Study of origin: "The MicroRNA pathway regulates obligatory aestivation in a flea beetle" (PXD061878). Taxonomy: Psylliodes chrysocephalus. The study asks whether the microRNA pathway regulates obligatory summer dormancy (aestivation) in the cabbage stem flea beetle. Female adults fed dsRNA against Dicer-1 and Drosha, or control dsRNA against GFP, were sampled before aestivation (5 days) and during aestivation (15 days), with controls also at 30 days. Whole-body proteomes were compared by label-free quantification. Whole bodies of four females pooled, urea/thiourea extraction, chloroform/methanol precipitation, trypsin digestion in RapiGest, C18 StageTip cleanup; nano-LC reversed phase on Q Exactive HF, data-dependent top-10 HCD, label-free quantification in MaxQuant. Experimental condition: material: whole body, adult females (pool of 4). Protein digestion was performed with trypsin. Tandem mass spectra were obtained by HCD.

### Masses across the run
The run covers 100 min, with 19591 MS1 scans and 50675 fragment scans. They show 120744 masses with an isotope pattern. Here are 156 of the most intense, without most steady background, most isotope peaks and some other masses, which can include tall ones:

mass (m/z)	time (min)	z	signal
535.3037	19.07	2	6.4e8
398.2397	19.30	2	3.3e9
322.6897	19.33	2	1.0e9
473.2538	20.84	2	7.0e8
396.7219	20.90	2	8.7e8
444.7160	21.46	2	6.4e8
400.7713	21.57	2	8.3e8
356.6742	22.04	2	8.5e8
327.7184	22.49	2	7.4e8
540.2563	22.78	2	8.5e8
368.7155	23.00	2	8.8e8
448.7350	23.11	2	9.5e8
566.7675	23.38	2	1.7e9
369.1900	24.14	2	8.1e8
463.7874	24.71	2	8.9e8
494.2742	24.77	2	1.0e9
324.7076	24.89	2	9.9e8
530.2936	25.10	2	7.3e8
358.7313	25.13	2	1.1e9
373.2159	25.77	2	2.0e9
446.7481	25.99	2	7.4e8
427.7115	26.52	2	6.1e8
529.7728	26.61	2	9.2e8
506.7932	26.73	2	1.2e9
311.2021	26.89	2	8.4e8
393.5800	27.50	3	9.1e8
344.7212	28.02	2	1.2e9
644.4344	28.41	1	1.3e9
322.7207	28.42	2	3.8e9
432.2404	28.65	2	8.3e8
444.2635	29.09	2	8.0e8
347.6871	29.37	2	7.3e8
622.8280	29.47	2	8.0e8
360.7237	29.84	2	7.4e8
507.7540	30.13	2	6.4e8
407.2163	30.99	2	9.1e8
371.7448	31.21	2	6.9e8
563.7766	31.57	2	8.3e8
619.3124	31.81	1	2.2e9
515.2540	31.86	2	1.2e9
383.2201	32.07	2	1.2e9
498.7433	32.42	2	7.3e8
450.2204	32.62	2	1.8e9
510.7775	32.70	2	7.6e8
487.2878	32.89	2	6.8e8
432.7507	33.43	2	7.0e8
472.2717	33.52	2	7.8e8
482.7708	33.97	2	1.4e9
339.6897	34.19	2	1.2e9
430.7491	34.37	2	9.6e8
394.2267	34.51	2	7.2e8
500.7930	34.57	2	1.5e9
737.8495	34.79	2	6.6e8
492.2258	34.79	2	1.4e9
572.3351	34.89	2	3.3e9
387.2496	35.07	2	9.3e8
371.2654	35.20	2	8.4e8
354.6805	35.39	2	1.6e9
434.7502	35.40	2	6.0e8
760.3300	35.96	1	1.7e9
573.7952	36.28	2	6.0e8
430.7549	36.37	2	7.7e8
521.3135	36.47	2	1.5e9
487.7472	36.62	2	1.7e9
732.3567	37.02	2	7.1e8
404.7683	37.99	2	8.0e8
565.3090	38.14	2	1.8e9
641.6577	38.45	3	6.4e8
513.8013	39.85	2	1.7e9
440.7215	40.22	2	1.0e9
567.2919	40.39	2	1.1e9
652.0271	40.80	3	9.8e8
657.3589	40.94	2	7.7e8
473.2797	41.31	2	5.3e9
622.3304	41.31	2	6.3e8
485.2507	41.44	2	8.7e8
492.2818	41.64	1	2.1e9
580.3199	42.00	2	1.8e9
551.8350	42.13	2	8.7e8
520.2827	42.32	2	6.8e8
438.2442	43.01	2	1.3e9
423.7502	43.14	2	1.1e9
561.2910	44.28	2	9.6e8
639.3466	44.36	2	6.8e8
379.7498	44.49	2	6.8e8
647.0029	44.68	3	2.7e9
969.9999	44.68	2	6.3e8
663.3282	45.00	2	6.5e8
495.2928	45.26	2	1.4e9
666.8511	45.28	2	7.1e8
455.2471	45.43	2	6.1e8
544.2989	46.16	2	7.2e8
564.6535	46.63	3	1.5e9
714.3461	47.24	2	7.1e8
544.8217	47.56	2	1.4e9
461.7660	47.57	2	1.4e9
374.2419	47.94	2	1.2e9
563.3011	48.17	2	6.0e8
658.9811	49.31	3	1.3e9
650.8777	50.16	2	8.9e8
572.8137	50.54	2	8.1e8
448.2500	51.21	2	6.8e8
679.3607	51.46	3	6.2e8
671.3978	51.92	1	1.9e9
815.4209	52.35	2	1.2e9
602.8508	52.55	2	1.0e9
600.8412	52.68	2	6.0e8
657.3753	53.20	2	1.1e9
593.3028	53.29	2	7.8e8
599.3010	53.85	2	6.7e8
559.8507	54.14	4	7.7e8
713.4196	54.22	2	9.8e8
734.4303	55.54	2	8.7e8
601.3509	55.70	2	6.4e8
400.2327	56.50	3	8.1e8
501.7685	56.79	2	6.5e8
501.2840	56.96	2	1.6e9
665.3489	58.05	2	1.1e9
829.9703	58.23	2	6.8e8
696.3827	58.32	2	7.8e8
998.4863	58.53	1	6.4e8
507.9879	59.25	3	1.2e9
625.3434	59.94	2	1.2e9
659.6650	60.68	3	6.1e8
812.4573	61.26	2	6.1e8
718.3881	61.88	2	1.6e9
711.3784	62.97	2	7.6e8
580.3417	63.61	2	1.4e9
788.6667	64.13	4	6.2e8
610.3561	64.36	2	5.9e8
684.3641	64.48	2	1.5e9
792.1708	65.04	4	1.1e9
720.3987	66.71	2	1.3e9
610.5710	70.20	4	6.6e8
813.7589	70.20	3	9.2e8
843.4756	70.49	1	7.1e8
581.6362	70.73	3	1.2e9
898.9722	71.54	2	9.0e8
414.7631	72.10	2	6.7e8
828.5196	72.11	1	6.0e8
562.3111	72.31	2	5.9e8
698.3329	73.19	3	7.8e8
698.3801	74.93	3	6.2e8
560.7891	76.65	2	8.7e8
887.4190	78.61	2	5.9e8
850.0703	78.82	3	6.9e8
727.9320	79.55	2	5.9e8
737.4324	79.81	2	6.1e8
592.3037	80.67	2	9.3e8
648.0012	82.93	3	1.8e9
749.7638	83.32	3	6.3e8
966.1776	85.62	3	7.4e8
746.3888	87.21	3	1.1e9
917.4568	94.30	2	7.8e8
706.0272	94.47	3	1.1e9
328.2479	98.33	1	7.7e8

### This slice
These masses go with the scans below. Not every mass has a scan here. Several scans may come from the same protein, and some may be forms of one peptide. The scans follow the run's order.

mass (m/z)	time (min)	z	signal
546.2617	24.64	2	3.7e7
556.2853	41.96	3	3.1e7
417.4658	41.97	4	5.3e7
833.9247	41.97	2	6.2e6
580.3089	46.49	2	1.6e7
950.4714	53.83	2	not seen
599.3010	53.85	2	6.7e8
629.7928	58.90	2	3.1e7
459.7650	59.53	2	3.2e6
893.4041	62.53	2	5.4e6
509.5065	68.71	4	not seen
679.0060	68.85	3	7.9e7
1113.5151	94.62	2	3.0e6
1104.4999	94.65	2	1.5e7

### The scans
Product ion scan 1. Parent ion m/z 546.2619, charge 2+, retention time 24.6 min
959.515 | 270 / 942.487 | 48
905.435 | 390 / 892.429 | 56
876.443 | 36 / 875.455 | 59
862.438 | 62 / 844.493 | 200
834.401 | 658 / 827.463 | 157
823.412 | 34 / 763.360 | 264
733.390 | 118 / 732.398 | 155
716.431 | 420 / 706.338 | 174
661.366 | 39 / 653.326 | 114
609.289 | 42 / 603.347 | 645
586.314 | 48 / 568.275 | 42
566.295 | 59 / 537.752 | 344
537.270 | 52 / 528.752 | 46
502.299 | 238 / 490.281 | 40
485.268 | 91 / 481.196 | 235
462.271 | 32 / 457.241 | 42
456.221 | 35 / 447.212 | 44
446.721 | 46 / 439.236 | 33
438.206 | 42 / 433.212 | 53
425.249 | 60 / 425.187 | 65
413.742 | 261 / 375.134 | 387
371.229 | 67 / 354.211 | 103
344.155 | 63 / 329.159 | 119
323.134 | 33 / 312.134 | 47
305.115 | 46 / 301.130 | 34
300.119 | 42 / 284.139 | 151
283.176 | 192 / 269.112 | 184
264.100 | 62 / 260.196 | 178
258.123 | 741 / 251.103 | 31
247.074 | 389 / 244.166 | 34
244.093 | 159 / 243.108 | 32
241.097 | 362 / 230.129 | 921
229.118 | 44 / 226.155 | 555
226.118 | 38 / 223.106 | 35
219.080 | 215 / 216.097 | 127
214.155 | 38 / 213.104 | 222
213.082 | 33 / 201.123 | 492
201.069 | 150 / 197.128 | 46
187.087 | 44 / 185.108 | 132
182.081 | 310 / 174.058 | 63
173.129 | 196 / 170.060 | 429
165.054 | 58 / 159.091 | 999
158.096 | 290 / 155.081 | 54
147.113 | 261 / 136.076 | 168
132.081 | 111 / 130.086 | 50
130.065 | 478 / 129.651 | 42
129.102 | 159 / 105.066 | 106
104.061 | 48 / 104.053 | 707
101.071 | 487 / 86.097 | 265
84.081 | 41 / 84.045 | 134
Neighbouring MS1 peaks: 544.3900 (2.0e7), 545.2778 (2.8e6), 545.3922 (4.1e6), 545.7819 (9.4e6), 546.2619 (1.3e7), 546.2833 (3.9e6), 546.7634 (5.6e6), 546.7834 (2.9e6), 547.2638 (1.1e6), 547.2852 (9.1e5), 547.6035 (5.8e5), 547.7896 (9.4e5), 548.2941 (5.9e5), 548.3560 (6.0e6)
Peak labels: y1 +Y at 182.08 | y2 +S at 269.11 | y4 +PD at 481.20 | y5 +K at 609.29 | y6 +P at 706.34 | y7 +G at 763.36 | y8 +A at 834.40 | y9 +A at 905.44 | b2 +WA at 258.12 | b3 +A at 329.16 | b8 at 823.41 | y2-H2O at 251.10 | b9-H2O at 892.43 | b9-H2O++ at 446.72 | b9-NH3++ at 447.21 | a2 at 230.13 | precursor-NH3++ at 537.75 | int(AGP) at 226.12 | int(GPK) at 283.18 | int(PDS) at 300.12 | int(AGPK) at 354.21 | K-NH3 immonium at 84.08 | Y immonium at 136.08 | W immonium at 159.09
Sequences that fit: {"WAAGPKPDSY": 0.99}
Protein: NADH dehydrogenase [ubiquinone] iron-sulfur protein 5 (PSYICH_LOCUS10408, A0A9P0D0C8)
Likely interfering peptide: MDQLTNQLK [z=2] - y1 at 147.11 | b2 at 247.07 | y2 at 260.20 | b3 at 375.13 | y4 at 502.30 | y5 at 603.35 | y6 at 716.43 | y7 at 844.49 | y8 at 959.52

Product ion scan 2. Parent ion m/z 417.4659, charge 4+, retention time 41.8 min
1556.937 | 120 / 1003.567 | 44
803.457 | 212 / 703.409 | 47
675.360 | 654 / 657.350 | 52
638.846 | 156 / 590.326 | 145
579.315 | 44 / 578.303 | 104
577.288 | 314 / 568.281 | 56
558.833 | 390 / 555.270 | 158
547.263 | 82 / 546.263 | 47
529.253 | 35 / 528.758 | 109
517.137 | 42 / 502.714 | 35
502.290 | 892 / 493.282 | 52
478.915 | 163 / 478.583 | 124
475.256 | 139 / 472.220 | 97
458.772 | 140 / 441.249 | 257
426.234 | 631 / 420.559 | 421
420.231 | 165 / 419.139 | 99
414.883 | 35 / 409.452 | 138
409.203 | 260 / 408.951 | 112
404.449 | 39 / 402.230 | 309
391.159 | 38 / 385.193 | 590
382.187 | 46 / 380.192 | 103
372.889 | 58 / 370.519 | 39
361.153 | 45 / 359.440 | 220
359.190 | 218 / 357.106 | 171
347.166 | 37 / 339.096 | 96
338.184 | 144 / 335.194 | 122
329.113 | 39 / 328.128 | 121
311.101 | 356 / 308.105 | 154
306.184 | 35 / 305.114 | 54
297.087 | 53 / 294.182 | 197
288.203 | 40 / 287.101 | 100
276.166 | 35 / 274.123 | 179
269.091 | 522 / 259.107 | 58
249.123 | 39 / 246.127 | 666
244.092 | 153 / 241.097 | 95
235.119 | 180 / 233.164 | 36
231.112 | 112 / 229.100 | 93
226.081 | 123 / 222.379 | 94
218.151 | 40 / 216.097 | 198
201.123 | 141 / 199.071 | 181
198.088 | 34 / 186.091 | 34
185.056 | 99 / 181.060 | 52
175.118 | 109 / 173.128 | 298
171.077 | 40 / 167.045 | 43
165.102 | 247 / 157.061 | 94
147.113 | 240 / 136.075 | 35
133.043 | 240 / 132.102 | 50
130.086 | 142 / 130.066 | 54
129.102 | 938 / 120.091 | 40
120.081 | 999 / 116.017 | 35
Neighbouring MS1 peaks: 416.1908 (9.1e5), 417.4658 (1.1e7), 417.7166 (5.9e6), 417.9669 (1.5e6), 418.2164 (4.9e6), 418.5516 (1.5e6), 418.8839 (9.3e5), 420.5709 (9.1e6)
Peak labels: y1 +K at 147.11 | y2 +F at 294.18 | y3 +F at 441.25 | y4 +H at 578.30 | y5 +P at 675.36 | y5++ at 338.18 | y6 +K at 803.46 | y6++ at 402.23 | y7++ +I at 458.77 | y7+++ at 306.18 | y8 +S at 1003.57 | y8++ at 502.29 | y8+++ at 335.19 | y9++ +L at 558.83 | y9+++ at 372.89 | y10++ +C[Carbamidomethyl] at 638.85 | y10+++ at 426.23 | y11+++ +F at 475.26 | b2 +NE at 244.09 | b3 +F at 391.16 | y1-H2O at 129.10 | y1-NH3 at 130.09 | y8-H2O++ at 493.28 | b2-H2O at 226.08 | a2 at 216.10 | int(C[Carbamidomethyl]LS) at 361.15 | int(PHF) at 382.19 | int(PHFF) at 529.25 | F immonium at 120.08 | C(cam) immonium at 133.04
Sequences that fit: {"NEFC[Carbamidomethyl]LSIKPHFFK": 0.99}
Protein: C-type lectin domain-containing protein (PSYICH_LOCUS153, A0A9P0G791)

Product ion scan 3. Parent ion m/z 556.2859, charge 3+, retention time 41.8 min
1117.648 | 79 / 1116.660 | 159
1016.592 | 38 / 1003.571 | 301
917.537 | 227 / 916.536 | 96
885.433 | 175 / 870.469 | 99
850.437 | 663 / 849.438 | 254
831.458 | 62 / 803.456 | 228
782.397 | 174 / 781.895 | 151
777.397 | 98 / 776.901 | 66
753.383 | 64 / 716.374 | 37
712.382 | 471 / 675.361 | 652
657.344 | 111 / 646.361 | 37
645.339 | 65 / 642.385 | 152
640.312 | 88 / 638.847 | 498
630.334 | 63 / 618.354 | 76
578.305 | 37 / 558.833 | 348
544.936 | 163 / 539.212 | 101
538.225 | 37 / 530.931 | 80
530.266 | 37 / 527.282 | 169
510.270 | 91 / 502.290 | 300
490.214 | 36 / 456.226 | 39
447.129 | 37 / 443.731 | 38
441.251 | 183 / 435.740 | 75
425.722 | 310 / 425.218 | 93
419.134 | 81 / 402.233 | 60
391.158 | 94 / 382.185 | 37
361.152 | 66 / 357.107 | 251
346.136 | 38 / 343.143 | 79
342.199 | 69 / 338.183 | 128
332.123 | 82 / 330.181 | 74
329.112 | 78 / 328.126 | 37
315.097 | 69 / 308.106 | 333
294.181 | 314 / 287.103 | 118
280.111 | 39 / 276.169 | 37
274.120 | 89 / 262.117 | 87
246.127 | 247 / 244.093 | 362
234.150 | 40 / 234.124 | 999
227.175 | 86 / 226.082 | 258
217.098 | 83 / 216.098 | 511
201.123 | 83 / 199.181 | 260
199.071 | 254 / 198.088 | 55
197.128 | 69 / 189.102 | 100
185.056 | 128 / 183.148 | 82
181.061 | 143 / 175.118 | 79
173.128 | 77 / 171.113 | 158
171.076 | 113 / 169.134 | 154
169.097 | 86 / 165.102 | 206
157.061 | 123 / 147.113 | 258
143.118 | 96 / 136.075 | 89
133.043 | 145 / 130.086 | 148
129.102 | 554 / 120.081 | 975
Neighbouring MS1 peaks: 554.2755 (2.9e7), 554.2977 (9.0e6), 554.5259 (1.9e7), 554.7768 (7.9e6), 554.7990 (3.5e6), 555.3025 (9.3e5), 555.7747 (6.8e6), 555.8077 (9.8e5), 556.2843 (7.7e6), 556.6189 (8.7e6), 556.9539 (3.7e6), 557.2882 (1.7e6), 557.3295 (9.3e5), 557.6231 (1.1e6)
The same neutral mass as scan 2, at another charge and at about the same time. Recurring here: scan 2's y5, y5++, y6, y6++, y8, y8++, y9++ and y10++.
Peak labels: y1 +K at 147.11 | y2 +F at 294.18 | y3 +F at 441.25 | y4 +H at 578.31 | y5 +P at 675.36 | y5++ at 338.18 | y6 +K at 803.46 | y6++ at 402.23 | y7 +I at 916.54 | y8 +S at 1003.57 | y8++ at 502.29 | y9 +L at 1116.66 | y9++ at 558.83 | y10++ +C[Carbamidomethyl] at 638.85 | y11++ +F at 712.38 | y12++ +E at 776.90 | b2 +NE at 244.09 | b3 +F at 391.16 | y1-H2O at 129.10 | y1-NH3 at 130.09 | y2-H2O at 276.17 | y10-NH3++ at 630.33 | b2-H2O at 226.08 | a2 at 216.10 | int(C[Carbamidomethyl]LS-H2O) at 343.14 | int(C[Carbamidomethyl]LS) at 361.15 | int(PHF) at 382.19 | F immonium at 120.08 | C(cam) immonium at 133.04 | y12++ 13C at 777.40
Sequences that fit: {"NEFC[Carbamidomethyl]LSIKPHFFK": 0.99}
Protein: C-type lectin domain-containing protein (PSYICH_LOCUS153, A0A9P0G791)

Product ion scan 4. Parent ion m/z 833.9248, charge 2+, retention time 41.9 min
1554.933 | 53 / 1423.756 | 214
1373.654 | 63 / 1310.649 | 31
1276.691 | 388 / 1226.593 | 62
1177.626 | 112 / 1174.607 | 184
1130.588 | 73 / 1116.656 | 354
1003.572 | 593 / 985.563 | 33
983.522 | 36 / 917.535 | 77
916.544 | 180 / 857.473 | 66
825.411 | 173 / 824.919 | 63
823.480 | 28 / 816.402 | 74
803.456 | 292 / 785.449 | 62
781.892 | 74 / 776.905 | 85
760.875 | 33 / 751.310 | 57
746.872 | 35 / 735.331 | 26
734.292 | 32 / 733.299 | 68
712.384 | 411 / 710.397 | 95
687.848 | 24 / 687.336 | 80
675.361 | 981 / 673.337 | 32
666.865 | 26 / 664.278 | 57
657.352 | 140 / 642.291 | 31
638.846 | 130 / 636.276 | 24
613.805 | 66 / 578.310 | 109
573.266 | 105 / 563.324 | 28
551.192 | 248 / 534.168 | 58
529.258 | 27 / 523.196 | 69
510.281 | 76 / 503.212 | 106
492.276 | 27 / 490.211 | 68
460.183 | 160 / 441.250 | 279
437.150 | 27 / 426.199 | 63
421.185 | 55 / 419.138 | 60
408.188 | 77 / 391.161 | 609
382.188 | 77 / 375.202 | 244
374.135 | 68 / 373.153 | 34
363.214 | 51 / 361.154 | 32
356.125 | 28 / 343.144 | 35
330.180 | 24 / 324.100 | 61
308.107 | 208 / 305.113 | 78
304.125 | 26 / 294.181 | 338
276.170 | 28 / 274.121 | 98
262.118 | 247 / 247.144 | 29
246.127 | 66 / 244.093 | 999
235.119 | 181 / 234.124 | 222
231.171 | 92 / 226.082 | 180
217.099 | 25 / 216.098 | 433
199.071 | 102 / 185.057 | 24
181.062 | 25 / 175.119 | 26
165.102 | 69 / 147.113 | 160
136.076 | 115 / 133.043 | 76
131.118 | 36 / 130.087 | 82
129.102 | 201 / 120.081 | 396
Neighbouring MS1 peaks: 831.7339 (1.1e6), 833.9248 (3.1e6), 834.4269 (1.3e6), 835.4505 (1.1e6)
Same neutral mass as scan 2, at another charge and at about the same time. Recurring here: scan 2's y1, y2, y3, y4, y5, y6, y8 and y10++.
Peak labels: y1 +K at 147.11 | y2 +F at 294.18 | y3 +F at 441.25 | y4 +H at 578.31 | y5 +P at 675.36 | y6 +K at 803.46 | y7 +I at 916.54 | y8 +S at 1003.57 | y9 +L at 1116.66 | y10 +C[Carbamidomethyl] at 1276.69 | y10++ at 638.85 | y11 +F at 1423.76 | y11++ at 712.38 | y12++ +E at 776.91 | b2 +NE at 244.09 | b3 +F at 391.16 | b4 +C[Carbamidomethyl] at 551.19 | b5 +L at 664.28 | b6 +S at 751.31 | b10 at 1226.59 | b10++ at 613.81 | b11 +F at 1373.65 | b11++ at 687.34 | b12++ +F at 760.88 | y1-H2O at 129.10 | y1-NH3 at 130.09 | y2-H2O at 276.17 | y8-H2O at 985.56 | b2-H2O at 226.08 | b3-H2O at 373.15 | b3-NH3 at 374.14 | b4-NH3 at 534.17 | b6-H2O at 733.30 | a2 at 216.10 | a4 at 523.20 | precursor-H2O++ at 824.92 | precursor-NH3++ at 825.41 | int(PH) at 235.12 | int(C[Carbamidomethyl]L-CO) at 246.13 | int(C[Carbamidomethyl]L) at 274.12 | int(FC[Carbamidomethyl]) at 308.11 | int(C[Carbamidomethyl]LS-H2O) at 343.14 | int(C[Carbamidomethyl]LS) at 361.15 | int(KPH) at 363.21 | int(PHF) at 382.19 | int(EFC[Carbamidomethyl]-H2O) at 419.14 | int(EFC[Carbamidomethyl]) at 437.15 | int(KPHF) at 510.28 | int(PHFF) at 529.26 | F immonium at 120.08 | C(cam) immonium at 133.04
Sequences that fit: {"NEFC[Carbamidomethyl]LSIKPHFFK": 0.99}
Protein: C-type lectin domain-containing protein (PSYICH_LOCUS153, A0A9P0G791)

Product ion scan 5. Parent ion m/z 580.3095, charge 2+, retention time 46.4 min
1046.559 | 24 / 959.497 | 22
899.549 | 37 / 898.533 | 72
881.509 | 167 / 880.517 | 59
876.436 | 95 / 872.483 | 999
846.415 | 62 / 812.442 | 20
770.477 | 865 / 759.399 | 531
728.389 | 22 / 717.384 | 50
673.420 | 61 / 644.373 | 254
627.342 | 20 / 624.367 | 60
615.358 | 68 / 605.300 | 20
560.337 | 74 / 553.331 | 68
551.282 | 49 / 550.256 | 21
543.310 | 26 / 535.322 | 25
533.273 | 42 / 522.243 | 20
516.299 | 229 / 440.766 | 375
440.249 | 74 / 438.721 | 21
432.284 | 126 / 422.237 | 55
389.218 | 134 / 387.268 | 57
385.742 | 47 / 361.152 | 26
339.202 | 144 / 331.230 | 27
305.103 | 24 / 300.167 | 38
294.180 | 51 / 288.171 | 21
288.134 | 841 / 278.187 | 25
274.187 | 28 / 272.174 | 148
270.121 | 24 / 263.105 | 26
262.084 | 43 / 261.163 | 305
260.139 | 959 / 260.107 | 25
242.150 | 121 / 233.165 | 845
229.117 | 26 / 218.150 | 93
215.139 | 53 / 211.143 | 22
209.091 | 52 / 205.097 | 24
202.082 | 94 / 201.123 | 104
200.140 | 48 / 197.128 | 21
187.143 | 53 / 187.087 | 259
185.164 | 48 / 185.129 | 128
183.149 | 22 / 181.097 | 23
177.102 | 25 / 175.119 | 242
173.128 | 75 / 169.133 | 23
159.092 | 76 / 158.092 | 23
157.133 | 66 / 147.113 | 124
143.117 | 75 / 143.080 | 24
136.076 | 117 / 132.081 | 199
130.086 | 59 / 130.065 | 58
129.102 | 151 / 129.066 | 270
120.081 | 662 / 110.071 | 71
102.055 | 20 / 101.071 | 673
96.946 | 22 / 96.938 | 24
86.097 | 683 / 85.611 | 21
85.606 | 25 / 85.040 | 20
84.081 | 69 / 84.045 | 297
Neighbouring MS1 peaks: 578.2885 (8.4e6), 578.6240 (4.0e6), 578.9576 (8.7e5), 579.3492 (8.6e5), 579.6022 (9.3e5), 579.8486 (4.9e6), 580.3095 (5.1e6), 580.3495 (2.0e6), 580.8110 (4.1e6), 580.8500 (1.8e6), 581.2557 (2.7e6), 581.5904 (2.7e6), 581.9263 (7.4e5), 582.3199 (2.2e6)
Peak labels: y1 +R at 175.12 | y2 +V at 274.19 | y3 +L at 387.27 | y5 +QE at 644.37 | y6 +D at 759.40 | y7 +I at 872.48 | b2 +TW at 288.13 | y1-NH3 at 158.09 | y5-NH3 at 627.34 | b2-H2O at 270.12 | a2 at 260.14 | E-H2O immonium at 84.05 | L/I immonium at 86.10 | Q immonium at 101.07 | E immonium at 102.06 | W immonium at 159.09
Sequences that fit: {"TWIDQELVR": 0.99}
Protein: Phenoloxidase-activating factor 2 (PSYICH_LOCUS8961, A0A9P0GCY6)
Likely interfering peptide: FLQPLQTLAK [z=2] - y1 at 147.11 | y2 at 218.15 | b3 at 389.22 | y4 at 432.28 | y5 at 560.34 | y6 at 673.42 | y7 at 770.48 | y8 at 898.53

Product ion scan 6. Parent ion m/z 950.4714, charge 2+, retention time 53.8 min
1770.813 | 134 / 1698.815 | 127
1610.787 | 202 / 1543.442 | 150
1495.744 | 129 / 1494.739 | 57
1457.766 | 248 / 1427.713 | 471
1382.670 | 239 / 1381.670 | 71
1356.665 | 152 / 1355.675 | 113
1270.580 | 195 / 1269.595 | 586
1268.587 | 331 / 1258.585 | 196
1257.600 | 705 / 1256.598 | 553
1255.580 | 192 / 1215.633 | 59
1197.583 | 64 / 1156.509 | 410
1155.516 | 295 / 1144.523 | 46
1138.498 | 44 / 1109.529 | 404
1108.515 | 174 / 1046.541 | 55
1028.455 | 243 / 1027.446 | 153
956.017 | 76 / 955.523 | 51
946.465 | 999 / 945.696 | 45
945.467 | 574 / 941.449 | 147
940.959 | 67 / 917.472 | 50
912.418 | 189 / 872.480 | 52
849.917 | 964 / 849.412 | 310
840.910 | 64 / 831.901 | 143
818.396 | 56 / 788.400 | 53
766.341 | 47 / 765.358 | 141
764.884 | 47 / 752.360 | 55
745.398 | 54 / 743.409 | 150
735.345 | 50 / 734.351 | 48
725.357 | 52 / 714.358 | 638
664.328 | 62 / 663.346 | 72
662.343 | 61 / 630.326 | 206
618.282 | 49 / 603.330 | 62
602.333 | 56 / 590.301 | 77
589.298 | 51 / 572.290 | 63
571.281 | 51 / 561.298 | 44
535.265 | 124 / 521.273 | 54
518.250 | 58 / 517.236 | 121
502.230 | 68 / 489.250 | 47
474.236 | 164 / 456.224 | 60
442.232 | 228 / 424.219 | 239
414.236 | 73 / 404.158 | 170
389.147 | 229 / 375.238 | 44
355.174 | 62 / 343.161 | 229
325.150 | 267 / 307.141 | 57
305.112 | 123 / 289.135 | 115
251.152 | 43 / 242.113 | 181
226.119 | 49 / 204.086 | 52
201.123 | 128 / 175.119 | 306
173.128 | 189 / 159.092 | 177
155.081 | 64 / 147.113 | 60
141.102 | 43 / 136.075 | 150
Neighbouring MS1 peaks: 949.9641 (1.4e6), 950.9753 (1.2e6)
Peak labels: y1 +R at 175.12 | y3 +SL at 375.24 | y4 +C[Carbamidomethyl] at 535.27 | y6 +TE at 765.36 | y7 +F at 912.42 | y8 +D at 1027.45 | y9 +Q at 1155.52 | y10 +L at 1268.59 | y11 +L at 1381.67 | y12 +L at 1494.74 | b2 +KC[Carbamidomethyl] at 289.14 | b3 +D at 404.16 | b4 +L at 517.24 | b5 +L at 630.33 | b6 +L at 743.41 | y9-NH3 at 1138.50 | a4 at 489.25 | a5 at 602.33 | precursor-NH3++ at 940.96 | y8 13C at 1028.46 | y10 13C at 1269.60 | y11 13C at 1382.67 | y12 13C at 1495.74
Sequences that fit: {"KC[Carbamidomethyl]DLLLQDFTEC[Carbamidomethyl]SLR as its M+2 isotope": 0.90}
Protein: NADH dehydrogenase [ubiquinone] iron-sulfur protein 5 (PSYICH_LOCUS10408, A0A9P0D0C8)

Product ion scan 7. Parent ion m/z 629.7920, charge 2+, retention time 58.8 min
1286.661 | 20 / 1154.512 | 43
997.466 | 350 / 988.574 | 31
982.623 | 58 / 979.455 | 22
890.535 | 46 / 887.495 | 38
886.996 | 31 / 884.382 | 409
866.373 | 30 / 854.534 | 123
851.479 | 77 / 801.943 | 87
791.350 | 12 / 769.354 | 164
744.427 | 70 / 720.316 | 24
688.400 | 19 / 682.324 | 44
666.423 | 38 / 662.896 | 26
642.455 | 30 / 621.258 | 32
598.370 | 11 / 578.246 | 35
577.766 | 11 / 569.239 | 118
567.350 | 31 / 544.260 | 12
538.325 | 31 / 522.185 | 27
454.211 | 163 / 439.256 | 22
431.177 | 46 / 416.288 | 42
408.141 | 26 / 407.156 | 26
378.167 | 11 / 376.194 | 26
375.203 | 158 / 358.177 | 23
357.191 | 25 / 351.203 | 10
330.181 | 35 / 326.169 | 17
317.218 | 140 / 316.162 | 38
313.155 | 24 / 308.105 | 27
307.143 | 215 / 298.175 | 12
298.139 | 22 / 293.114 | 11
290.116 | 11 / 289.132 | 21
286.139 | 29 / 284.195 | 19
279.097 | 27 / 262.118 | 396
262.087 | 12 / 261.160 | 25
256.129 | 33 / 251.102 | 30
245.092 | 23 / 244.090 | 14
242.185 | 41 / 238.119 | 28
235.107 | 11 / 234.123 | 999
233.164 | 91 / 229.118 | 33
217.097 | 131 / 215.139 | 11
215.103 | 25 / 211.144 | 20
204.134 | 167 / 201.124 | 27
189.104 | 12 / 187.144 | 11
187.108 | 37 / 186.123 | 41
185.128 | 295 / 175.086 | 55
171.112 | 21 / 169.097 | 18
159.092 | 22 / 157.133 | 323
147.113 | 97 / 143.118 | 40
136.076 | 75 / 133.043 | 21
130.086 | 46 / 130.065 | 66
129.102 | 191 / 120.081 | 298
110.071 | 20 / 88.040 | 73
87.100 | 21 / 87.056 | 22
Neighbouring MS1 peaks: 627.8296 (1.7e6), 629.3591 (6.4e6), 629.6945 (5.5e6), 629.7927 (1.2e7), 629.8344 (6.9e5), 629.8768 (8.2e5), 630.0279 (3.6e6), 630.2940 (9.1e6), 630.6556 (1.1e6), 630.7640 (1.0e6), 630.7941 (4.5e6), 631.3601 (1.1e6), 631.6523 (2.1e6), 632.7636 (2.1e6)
Peak labels: y1 +K at 147.11 | y2 +C[Carbamidomethyl] at 307.14 | y3 +F at 454.21 | y4 +D at 569.24 | y5 +L at 682.32 | y6 +S at 769.35 | y7 +D at 884.38 | y8 +I at 997.47 | b2 +NF at 262.12 | b3 +I at 375.20 | y1-H2O at 129.10 | y1-NH3 at 130.09 | y2-H2O at 289.13 | y2-NH3 at 290.12 | y7-H2O at 866.37 | y8-H2O at 979.46 | b2-NH3 at 245.09 | b3-H2O at 357.19 | b3-NH3 at 358.18 | a1 at 87.06 | a2 at 234.12 | int(SL) at 201.12 | int(ID) at 229.12 | int(FI-CO) at 233.16 | int(FI) at 261.16 | int(FC[Carbamidomethyl]) at 308.11 | int(DSLD) at 431.18 | D immonium at 88.04 | F immonium at 120.08 | C(cam) immonium at 133.04
Sequences that fit: {"NFIDSLDFC[Carbamidomethyl]K": 0.99}
Protein: C-type lectin domain-containing protein (PSYICH_LOCUS153, A0A9P0G791)

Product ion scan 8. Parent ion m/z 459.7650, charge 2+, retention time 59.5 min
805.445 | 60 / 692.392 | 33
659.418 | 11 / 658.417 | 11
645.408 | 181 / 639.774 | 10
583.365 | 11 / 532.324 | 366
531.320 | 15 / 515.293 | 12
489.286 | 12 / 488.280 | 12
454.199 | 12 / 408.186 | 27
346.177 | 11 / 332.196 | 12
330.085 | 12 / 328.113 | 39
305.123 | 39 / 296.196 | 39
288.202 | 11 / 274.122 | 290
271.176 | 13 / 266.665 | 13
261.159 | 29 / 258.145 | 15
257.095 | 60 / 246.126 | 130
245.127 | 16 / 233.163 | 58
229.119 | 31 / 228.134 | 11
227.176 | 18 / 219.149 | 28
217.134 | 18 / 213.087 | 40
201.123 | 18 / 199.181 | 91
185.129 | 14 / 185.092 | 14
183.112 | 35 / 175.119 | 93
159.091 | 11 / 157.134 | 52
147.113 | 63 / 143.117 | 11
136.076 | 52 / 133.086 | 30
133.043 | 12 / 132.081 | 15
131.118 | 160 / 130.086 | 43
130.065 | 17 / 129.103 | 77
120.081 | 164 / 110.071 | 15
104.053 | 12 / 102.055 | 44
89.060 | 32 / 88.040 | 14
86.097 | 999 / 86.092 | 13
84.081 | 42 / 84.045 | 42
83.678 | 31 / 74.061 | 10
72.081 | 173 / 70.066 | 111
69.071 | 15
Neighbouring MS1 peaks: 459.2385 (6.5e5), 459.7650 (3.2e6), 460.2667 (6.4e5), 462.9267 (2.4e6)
Peak labels: y1 +R at 175.12 | y2 +L at 288.20 | y4 +PF at 532.32 | y4++ at 266.67 | y5 +L at 645.41 | y6 +C[Carbamidomethyl] at 805.45 | b2 +LC[Carbamidomethyl] at 274.12 | y2-NH3 at 271.18 | y4-NH3 at 515.29 | a2 at 246.13 | int(PF-CO) at 217.13 | int(FL-CO) at 233.16 | int(PF) at 245.13 | int(FL) at 261.16 | P immonium at 70.07 | L/I immonium at 86.10 | F immonium at 120.08 | C(cam) immonium at 133.04
Sequences that fit: {"LC[Carbamidomethyl]LPFLR": 0.98}
Protein: E3 ubiquitin-protein ligase (PSYICH_LOCUS861, A0A9P0CG08)

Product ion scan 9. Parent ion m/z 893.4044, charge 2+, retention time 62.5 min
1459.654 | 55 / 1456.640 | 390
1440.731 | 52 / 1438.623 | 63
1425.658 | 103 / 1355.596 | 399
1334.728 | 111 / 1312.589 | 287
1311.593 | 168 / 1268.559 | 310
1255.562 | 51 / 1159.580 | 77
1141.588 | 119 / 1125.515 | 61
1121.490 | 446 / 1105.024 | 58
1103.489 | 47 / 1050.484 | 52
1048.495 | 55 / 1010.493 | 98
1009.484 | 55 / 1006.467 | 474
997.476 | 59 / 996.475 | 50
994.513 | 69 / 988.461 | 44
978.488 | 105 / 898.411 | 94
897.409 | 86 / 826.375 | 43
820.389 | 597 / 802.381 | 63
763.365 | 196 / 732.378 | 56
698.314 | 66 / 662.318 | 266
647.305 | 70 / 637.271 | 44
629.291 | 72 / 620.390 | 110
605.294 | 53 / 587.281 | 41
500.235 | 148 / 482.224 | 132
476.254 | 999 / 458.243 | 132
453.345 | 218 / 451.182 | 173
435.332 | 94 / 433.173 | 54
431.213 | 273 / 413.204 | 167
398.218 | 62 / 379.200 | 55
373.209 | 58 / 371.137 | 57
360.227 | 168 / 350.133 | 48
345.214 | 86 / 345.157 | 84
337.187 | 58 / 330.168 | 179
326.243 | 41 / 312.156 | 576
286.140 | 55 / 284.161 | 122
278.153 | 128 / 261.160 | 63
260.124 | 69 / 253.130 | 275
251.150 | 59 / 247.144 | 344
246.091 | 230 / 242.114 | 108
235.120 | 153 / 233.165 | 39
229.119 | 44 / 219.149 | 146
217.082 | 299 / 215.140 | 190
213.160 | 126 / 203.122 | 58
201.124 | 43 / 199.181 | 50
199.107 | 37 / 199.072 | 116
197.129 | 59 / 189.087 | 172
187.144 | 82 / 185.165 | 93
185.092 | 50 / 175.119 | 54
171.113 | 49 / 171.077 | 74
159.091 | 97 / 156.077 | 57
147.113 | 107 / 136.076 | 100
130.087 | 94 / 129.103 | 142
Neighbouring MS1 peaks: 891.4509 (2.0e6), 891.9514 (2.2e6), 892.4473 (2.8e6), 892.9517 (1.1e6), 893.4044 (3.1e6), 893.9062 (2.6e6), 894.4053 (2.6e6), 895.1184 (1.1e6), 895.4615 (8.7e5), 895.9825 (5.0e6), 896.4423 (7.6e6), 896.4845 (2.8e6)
Peak labels: y1 +K at 147.11 | y2 +M at 278.15 | y3 +T at 379.20 | y4 +P at 476.25 | y5 +E at 605.29 | y6 +G at 662.32 | y7 +T at 763.37 | y8 +G at 820.39 | y9 +W at 1006.47 | y10 +D at 1121.49 | y11 +F at 1268.56 | y12 +S at 1355.60 | y13 +T at 1456.64 | b2 +DT at 217.08 | b3 +I at 330.17 | b4 +T at 431.21 | y1-H2O at 129.10 | y1-NH3 at 130.09 | y4-H2O at 458.24 | y5-H2O at 587.28 | y8-H2O at 802.38 | y9-H2O at 988.46 | y10-H2O at 1103.49 | y13-H2O at 1438.62 | b2-H2O at 199.07 | b3-H2O at 312.16 | b4-H2O at 413.20 | b5-H2O at 500.24 | b6-H2O at 647.31 | a2 at 189.09 | int(PT-CO) at 171.11 | int(TI-CO) at 187.14 | int(TI-H2O) at 197.13 | int(PT) at 199.11 | int(TI) at 215.14 | int(WGT) at 345.16 | int(SFD) at 350.13 | int(TSFD) at 451.18 | W immonium at 159.09
Sequences that fit: {"DTITSFDWGTGEPTMK": 0.99}
Protein: C-type lectin domain-containing protein (PSYICH_LOCUS153, A0A9P0G791)

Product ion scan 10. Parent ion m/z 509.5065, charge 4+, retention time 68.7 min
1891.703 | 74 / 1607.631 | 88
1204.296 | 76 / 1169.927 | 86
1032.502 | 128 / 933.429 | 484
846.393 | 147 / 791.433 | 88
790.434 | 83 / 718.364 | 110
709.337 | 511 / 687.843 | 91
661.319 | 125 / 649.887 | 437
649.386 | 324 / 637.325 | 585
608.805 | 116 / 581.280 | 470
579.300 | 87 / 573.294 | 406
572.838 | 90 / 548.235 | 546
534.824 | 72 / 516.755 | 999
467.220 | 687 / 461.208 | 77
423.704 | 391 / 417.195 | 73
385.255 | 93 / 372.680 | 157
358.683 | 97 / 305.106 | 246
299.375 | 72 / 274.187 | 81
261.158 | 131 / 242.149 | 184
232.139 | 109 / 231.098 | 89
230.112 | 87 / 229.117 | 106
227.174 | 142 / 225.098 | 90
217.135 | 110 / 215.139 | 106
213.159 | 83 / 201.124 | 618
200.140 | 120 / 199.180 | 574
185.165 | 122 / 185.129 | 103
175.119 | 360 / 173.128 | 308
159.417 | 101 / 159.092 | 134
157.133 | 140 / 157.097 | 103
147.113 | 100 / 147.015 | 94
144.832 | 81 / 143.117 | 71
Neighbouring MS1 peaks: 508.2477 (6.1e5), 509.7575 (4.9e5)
Peak labels: y1 +R at 175.12 | y2 +G at 232.14 | y4 +WY at 581.28 | y5 +Q at 709.34 | y6 +H at 846.39 | y6++ at 423.70 | y7 +S at 933.43 | y7++ at 467.22 | y8 +V at 1032.50 | y8++ at 516.76 | y9++ +I at 573.29 | y10++ +A at 608.81 | y11++ +G at 637.33 | y12++ +T at 687.84 | b5 at 548.24 | b6 +L at 661.32 | a2 at 157.10 | int(AI-CO) at 157.13 | int(AI) at 185.13 | int(IV-CO) at 185.17 | int(DL-CO) at 201.12 | int(IV) at 213.16 | int(LT) at 215.14 | int(SH) at 225.10 | int(DL) at 229.12 | int(TGA) at 230.11 | int(GAI) at 242.15 | W immonium at 159.09
Sequences that fit: {"SPFTDLTGAIVSHQWYGR": 0.99}
Protein: NADH dehydrogenase [ubiquinone] iron-sulfur protein 5 (PSYICH_LOCUS10408, A0A9P0D0C8)

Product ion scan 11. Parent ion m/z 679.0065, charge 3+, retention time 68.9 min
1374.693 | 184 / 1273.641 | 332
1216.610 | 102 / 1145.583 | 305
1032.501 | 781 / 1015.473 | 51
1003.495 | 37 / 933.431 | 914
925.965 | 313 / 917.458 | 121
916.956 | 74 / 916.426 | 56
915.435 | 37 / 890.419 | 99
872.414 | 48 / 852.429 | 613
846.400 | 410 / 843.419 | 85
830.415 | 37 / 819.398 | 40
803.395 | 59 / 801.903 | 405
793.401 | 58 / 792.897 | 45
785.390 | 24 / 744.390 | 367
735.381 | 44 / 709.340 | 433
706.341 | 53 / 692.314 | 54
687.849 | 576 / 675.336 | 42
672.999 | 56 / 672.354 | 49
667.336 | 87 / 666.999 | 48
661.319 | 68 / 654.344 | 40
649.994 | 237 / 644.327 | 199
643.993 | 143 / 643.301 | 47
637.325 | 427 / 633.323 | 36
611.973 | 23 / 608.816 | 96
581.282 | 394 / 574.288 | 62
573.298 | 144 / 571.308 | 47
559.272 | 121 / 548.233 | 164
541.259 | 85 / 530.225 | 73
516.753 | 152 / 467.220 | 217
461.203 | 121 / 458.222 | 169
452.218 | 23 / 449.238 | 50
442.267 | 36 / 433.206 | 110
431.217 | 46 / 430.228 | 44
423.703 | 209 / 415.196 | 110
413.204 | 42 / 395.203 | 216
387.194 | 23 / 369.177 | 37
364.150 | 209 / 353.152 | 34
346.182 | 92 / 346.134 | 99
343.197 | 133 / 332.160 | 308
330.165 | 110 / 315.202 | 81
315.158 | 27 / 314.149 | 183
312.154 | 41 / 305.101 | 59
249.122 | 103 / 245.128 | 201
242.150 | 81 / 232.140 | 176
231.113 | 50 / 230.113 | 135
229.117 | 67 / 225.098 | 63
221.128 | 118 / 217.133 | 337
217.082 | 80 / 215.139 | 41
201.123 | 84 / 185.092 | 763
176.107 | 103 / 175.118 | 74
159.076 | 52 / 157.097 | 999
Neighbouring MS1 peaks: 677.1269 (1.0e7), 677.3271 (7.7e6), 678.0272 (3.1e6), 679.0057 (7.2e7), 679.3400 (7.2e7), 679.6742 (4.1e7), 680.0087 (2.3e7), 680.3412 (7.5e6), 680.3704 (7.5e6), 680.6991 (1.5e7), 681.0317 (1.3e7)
Same neutral mass as scan 10, in a different charge state and at about the same time. Shared peaks include that scan's y7, y7++, y8, y8++, y9++, y10++, y11++ and y12++.
Peak labels: y1 +R at 175.12 | y2 +G at 232.14 | y3 +Y at 395.20 | y4 +W at 581.28 | y5 +Q at 709.34 | y6 +H at 846.40 | y6++ at 423.70 | y7 +S at 933.43 | y7++ at 467.22 | y8 +V at 1032.50 | y8++ at 516.75 | y9 +I at 1145.58 | y9++ at 573.30 | y10 +A at 1216.61 | y10++ at 608.82 | y11 +G at 1273.64 | y11++ at 637.33 | y12 +T at 1374.69 | y12++ at 687.85 | y13++ +L at 744.39 | y14++ +D at 801.90 | y15++ +T at 852.43 | y16++ +F at 925.97 | y17+++ +P at 649.99 | b2 +SP at 185.09 | b3 +F at 332.16 | b4 +T at 433.21 | b5 +D at 548.23 | b6 +L at 661.32 | b9 +TGA at 890.42 | y5-NH3 at 692.31 | y8-NH3 at 1015.47 | y13-H2O++ at 735.38 | y14-H2O++ at 792.90 | y15-H2O++ at 843.42 | y16-H2O++ at 916.96 | b3-H2O at 314.15 | b4-H2O at 415.20 | b5-H2O at 530.23 | b6-H2O at 643.30 | b9-H2O at 872.41 | a2 at 157.10 | a6 at 633.32 | precursor-H2O+++ at 673.00 | int(TG) at 159.08 | int(DL-CO) at 201.12 | int(LT) at 215.14 | int(TD) at 217.08 | int(PF-CO) at 217.13 | int(FT-CO) at 221.13 | int(SH) at 225.10 | int(DL) at 229.12 | int(TGA) at 230.11 | int(FT-H2O) at 231.11 | int(GAI) at 242.15 | int(PF) at 245.13 | int(FT) at 249.12 | int(TDL-H2O) at 312.15 | int(TDL) at 330.17 | int(LTGA) at 343.20 | int(FTD) at 364.15 | int(PFTD) at 461.20 | int(PFTDL) at 574.29 | int(PFTDLT) at 675.34 | y14-H2O++ 13C at 793.40 | y16-H2O++ 13C at 917.46
Sequences that fit: {"SPFTDLTGAIVSHQWYGR": 0.99}
Protein: NADH dehydrogenase [ubiquinone] iron-sulfur protein 5 (PSYICH_LOCUS10408, A0A9P0D0C8)

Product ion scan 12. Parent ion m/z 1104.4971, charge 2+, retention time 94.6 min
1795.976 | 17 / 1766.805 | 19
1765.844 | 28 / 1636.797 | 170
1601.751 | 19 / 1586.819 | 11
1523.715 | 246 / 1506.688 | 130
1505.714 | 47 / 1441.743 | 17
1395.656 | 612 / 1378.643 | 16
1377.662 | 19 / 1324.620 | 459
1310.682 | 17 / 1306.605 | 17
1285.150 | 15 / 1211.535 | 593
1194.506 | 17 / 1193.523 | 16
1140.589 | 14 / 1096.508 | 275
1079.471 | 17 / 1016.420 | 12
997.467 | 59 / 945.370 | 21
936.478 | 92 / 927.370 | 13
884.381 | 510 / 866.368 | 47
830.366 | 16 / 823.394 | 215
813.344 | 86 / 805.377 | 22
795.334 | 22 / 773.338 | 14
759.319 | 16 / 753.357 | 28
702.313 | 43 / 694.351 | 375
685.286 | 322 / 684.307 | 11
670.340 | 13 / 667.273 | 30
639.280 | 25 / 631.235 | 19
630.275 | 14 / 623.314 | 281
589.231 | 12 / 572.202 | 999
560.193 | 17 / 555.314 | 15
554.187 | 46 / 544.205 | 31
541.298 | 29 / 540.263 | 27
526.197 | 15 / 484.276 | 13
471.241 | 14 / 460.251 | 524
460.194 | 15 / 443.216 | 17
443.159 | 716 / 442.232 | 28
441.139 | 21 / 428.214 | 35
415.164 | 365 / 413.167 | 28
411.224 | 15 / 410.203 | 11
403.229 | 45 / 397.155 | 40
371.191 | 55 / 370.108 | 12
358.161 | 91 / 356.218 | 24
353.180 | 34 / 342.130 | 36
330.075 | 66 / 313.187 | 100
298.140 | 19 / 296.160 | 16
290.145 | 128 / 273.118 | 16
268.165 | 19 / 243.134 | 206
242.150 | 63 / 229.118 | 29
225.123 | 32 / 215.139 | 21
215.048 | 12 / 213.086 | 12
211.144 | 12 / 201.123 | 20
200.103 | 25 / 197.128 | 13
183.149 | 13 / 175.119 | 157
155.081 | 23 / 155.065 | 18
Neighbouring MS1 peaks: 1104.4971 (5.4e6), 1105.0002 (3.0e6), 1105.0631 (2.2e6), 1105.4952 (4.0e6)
Peak labels: y1 +R at 175.12 | y2 +D at 290.15 | y3 +L at 403.23 | y4 +G at 460.25 | y5 +Y at 623.31 | y6 +A at 694.35 | y7 +E at 823.39 | y8 +L at 936.48 | y9 +C[Carbamidomethyl] at 1096.51 | y10 +D at 1211.54 | y11 +L at 1324.62 | y12 +A at 1395.66 | y13 +Q at 1523.72 | y14 +L at 1636.80 | y15 +E at 1765.84 | b2 +C[Pyro-carbamidomethyl]A at 215.05 | b3 +D at 330.08 | b4 +L at 443.16 | b5 +E at 572.20 | b6 +L at 685.29 | b7 +Q at 813.34 | b8 +A at 884.38 | b9 +L at 997.47 | y2-NH3 at 273.12 | y7-H2O at 805.38 | y10-H2O at 1193.52 | y10-NH3 at 1194.51 | y11-H2O at 1306.61 | y13-H2O at 1505.71 | y13-NH3 at 1506.69 | y13-H2O++ at 753.36 | b5-H2O at 554.19 | b6-H2O at 667.27 | b7-H2O at 795.33 | b8-H2O at 866.37 | a4 at 415.16 | a5 at 544.21 | int(QA) at 200.10 | int(DL-CO) at 201.12 | int(LE-CO) at 215.14 | int(LE-H2O) at 225.12 | int(DL) at 229.12 | int(LQ) at 242.15 | int(LE) at 243.13 | int(LQA) at 313.19 | int(ELQ-H2O) at 353.18 | int(LEL) at 356.22 | int(DLE) at 358.16 | int(ELQ) at 371.19 | int(QALD) at 428.21 | int(ELQA) at 442.23 | int(LELQ) at 484.28
Sequences that fit: {"C[Pyro-carbamidomethyl]ADLELQALDC[Carbamidomethyl]LEAYGLDR": 0.75}
Protein: NADH dehydrogenase [ubiquinone] iron-sulfur protein 5 (PSYICH_LOCUS10408, A0A9P0D0C8), if the peptide is right

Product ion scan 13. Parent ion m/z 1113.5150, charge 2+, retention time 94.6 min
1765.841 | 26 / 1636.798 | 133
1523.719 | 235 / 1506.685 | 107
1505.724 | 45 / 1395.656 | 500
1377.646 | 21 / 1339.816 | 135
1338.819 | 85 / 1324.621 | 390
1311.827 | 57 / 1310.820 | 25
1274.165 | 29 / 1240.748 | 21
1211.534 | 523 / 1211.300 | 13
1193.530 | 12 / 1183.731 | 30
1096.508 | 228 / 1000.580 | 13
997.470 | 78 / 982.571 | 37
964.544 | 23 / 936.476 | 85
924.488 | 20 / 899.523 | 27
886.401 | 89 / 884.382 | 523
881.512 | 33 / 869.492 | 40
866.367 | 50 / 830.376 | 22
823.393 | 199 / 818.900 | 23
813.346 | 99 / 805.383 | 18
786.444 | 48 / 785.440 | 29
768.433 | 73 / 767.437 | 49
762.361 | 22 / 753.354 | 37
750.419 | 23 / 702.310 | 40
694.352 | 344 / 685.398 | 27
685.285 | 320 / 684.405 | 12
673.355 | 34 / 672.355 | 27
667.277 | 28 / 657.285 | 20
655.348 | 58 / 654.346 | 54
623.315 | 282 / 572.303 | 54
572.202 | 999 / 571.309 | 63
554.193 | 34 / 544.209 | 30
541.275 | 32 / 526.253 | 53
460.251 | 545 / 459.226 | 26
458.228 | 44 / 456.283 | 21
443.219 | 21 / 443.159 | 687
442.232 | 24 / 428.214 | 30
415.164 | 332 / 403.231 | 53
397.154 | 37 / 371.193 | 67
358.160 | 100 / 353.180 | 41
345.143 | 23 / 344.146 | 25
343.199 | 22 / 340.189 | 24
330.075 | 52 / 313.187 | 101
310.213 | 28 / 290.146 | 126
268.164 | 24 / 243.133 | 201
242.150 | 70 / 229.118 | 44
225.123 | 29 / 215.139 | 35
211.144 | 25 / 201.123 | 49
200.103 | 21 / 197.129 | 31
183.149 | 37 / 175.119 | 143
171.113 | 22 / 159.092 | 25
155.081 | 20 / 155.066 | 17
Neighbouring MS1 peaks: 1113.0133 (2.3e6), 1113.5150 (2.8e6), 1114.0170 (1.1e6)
Peak labels: y1 +R at 175.12 | y2 +D at 290.15 | y3 +L at 403.23 | y4 +G at 460.25 | y5 +Y at 623.32 | y6 +A at 694.35 | y7 +E at 823.39 | y8 +L at 936.48 | y9 +C[Carbamidomethyl] at 1096.51 | y10 +D at 1211.53 | y11 +L at 1324.62 | y12 +A at 1395.66 | y13 +Q at 1523.72 | y13++ at 762.36 | y14 +L at 1636.80 | y14++ at 818.90 | y15 +E at 1765.84 | b6 at 702.31 | b7 +Q at 830.38 | y7-H2O at 805.38 | y10-H2O at 1193.53 | y12-H2O at 1377.65 | y13-NH3 at 1506.69 | y13-H2O++ at 753.35 | b7-NH3 at 813.35 | b8-NH3 at 884.38 | int(GL) at 171.11 | int(QA) at 200.10 | int(DL-CO) at 201.12 | int(LE-CO) at 215.14 | int(LE-H2O) at 225.12 | int(DL) at 229.12 | int(LQ) at 242.15 | int(LE) at 243.13 | int(LQA) at 313.19 | int(ELQ-H2O) at 353.18 | int(DLE) at 358.16 | int(ELQ) at 371.19 | int(QALD) at 428.21 | int(ELQA) at 442.23
Sequences that fit: {"C[Carbamidomethyl]ADLELQALDC[Carbamidomethyl]LEAYGLDR as its M+1 isotope": 0.99}
Protein: NADH dehydrogenase [ubiquinone] iron-sulfur protein 5 (PSYICH_LOCUS10408, A0A9P0D0C8)

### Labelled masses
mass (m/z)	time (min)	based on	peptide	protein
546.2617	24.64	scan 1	WAAGPKPDSY	NADH dehydrogenase [ubiquinone] iron-sulfur protein 5 (A0A9P0D0C8)
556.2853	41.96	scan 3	NEFC[Carbamidomethyl]LSIKPHFFK	C-type lectin domain-containing protein (A0A9P0G791)
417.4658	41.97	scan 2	NEFC[Carbamidomethyl]LSIKPHFFK	C-type lectin domain-containing protein (A0A9P0G791)
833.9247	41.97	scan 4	NEFC[Carbamidomethyl]LSIKPHFFK	C-type lectin domain-containing protein (A0A9P0G791)
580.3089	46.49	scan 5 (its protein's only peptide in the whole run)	TWIDQELVR	Phenoloxidase-activating factor 2 (A0A9P0GCY6) (rests on one peptide)
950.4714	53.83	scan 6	KC[Carbamidomethyl]DLLLQDFTEC[Carbamidomethyl]SLR as its M+2 isotope	NADH dehydrogenase [ubiquinone] iron-sulfur protein 5 (A0A9P0D0C8)
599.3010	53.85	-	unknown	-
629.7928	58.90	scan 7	NFIDSLDFC[Carbamidomethyl]K	C-type lectin domain-containing protein (A0A9P0G791)
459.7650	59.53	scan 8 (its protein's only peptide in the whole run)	LC[Carbamidomethyl]LPFLR	E3 ubiquitin-protein ligase (A0A9P0CG08) (rests on one peptide)
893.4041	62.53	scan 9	DTITSFDWGTGEPTMK	C-type lectin domain-containing protein (A0A9P0G791)
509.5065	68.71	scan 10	SPFTDLTGAIVSHQWYGR	NADH dehydrogenase [ubiquinone] iron-sulfur protein 5 (A0A9P0D0C8)
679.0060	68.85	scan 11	SPFTDLTGAIVSHQWYGR	NADH dehydrogenase [ubiquinone] iron-sulfur protein 5 (A0A9P0D0C8)
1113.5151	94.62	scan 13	C[Carbamidomethyl]ADLELQALDC[Carbamidomethyl]LEAYGLDR as its M+1 isotope	NADH dehydrogenase [ubiquinone] iron-sulfur protein 5 (A0A9P0D0C8)
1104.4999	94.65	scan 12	C[Pyro-carbamidomethyl]ADLELQALDC[Carbamidomethyl]LEAYGLDR (uncertain)	NADH dehydrogenase [ubiquinone] iron-sulfur protein 5 (A0A9P0D0C8), if the peptide is right

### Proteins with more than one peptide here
- Scans 1, 6, 10, 11 and 13: 4 peptides of NADH dehydrogenase [ubiquinone] iron-sulfur protein 5 (PSYICH_LOCUS10408, A0A9P0D0C8). These scans cover residues 9-45, 49-63 and 92-101 of its 101 residues. Scan 12 may belong here too.
- Scans 2, 3, 4, 7 and 9: 3 peptides of C-type lectin domain-containing protein (PSYICH_LOCUS153, A0A9P0G791). These scans cover residues 48-57 and 109-137 of its 158 residues.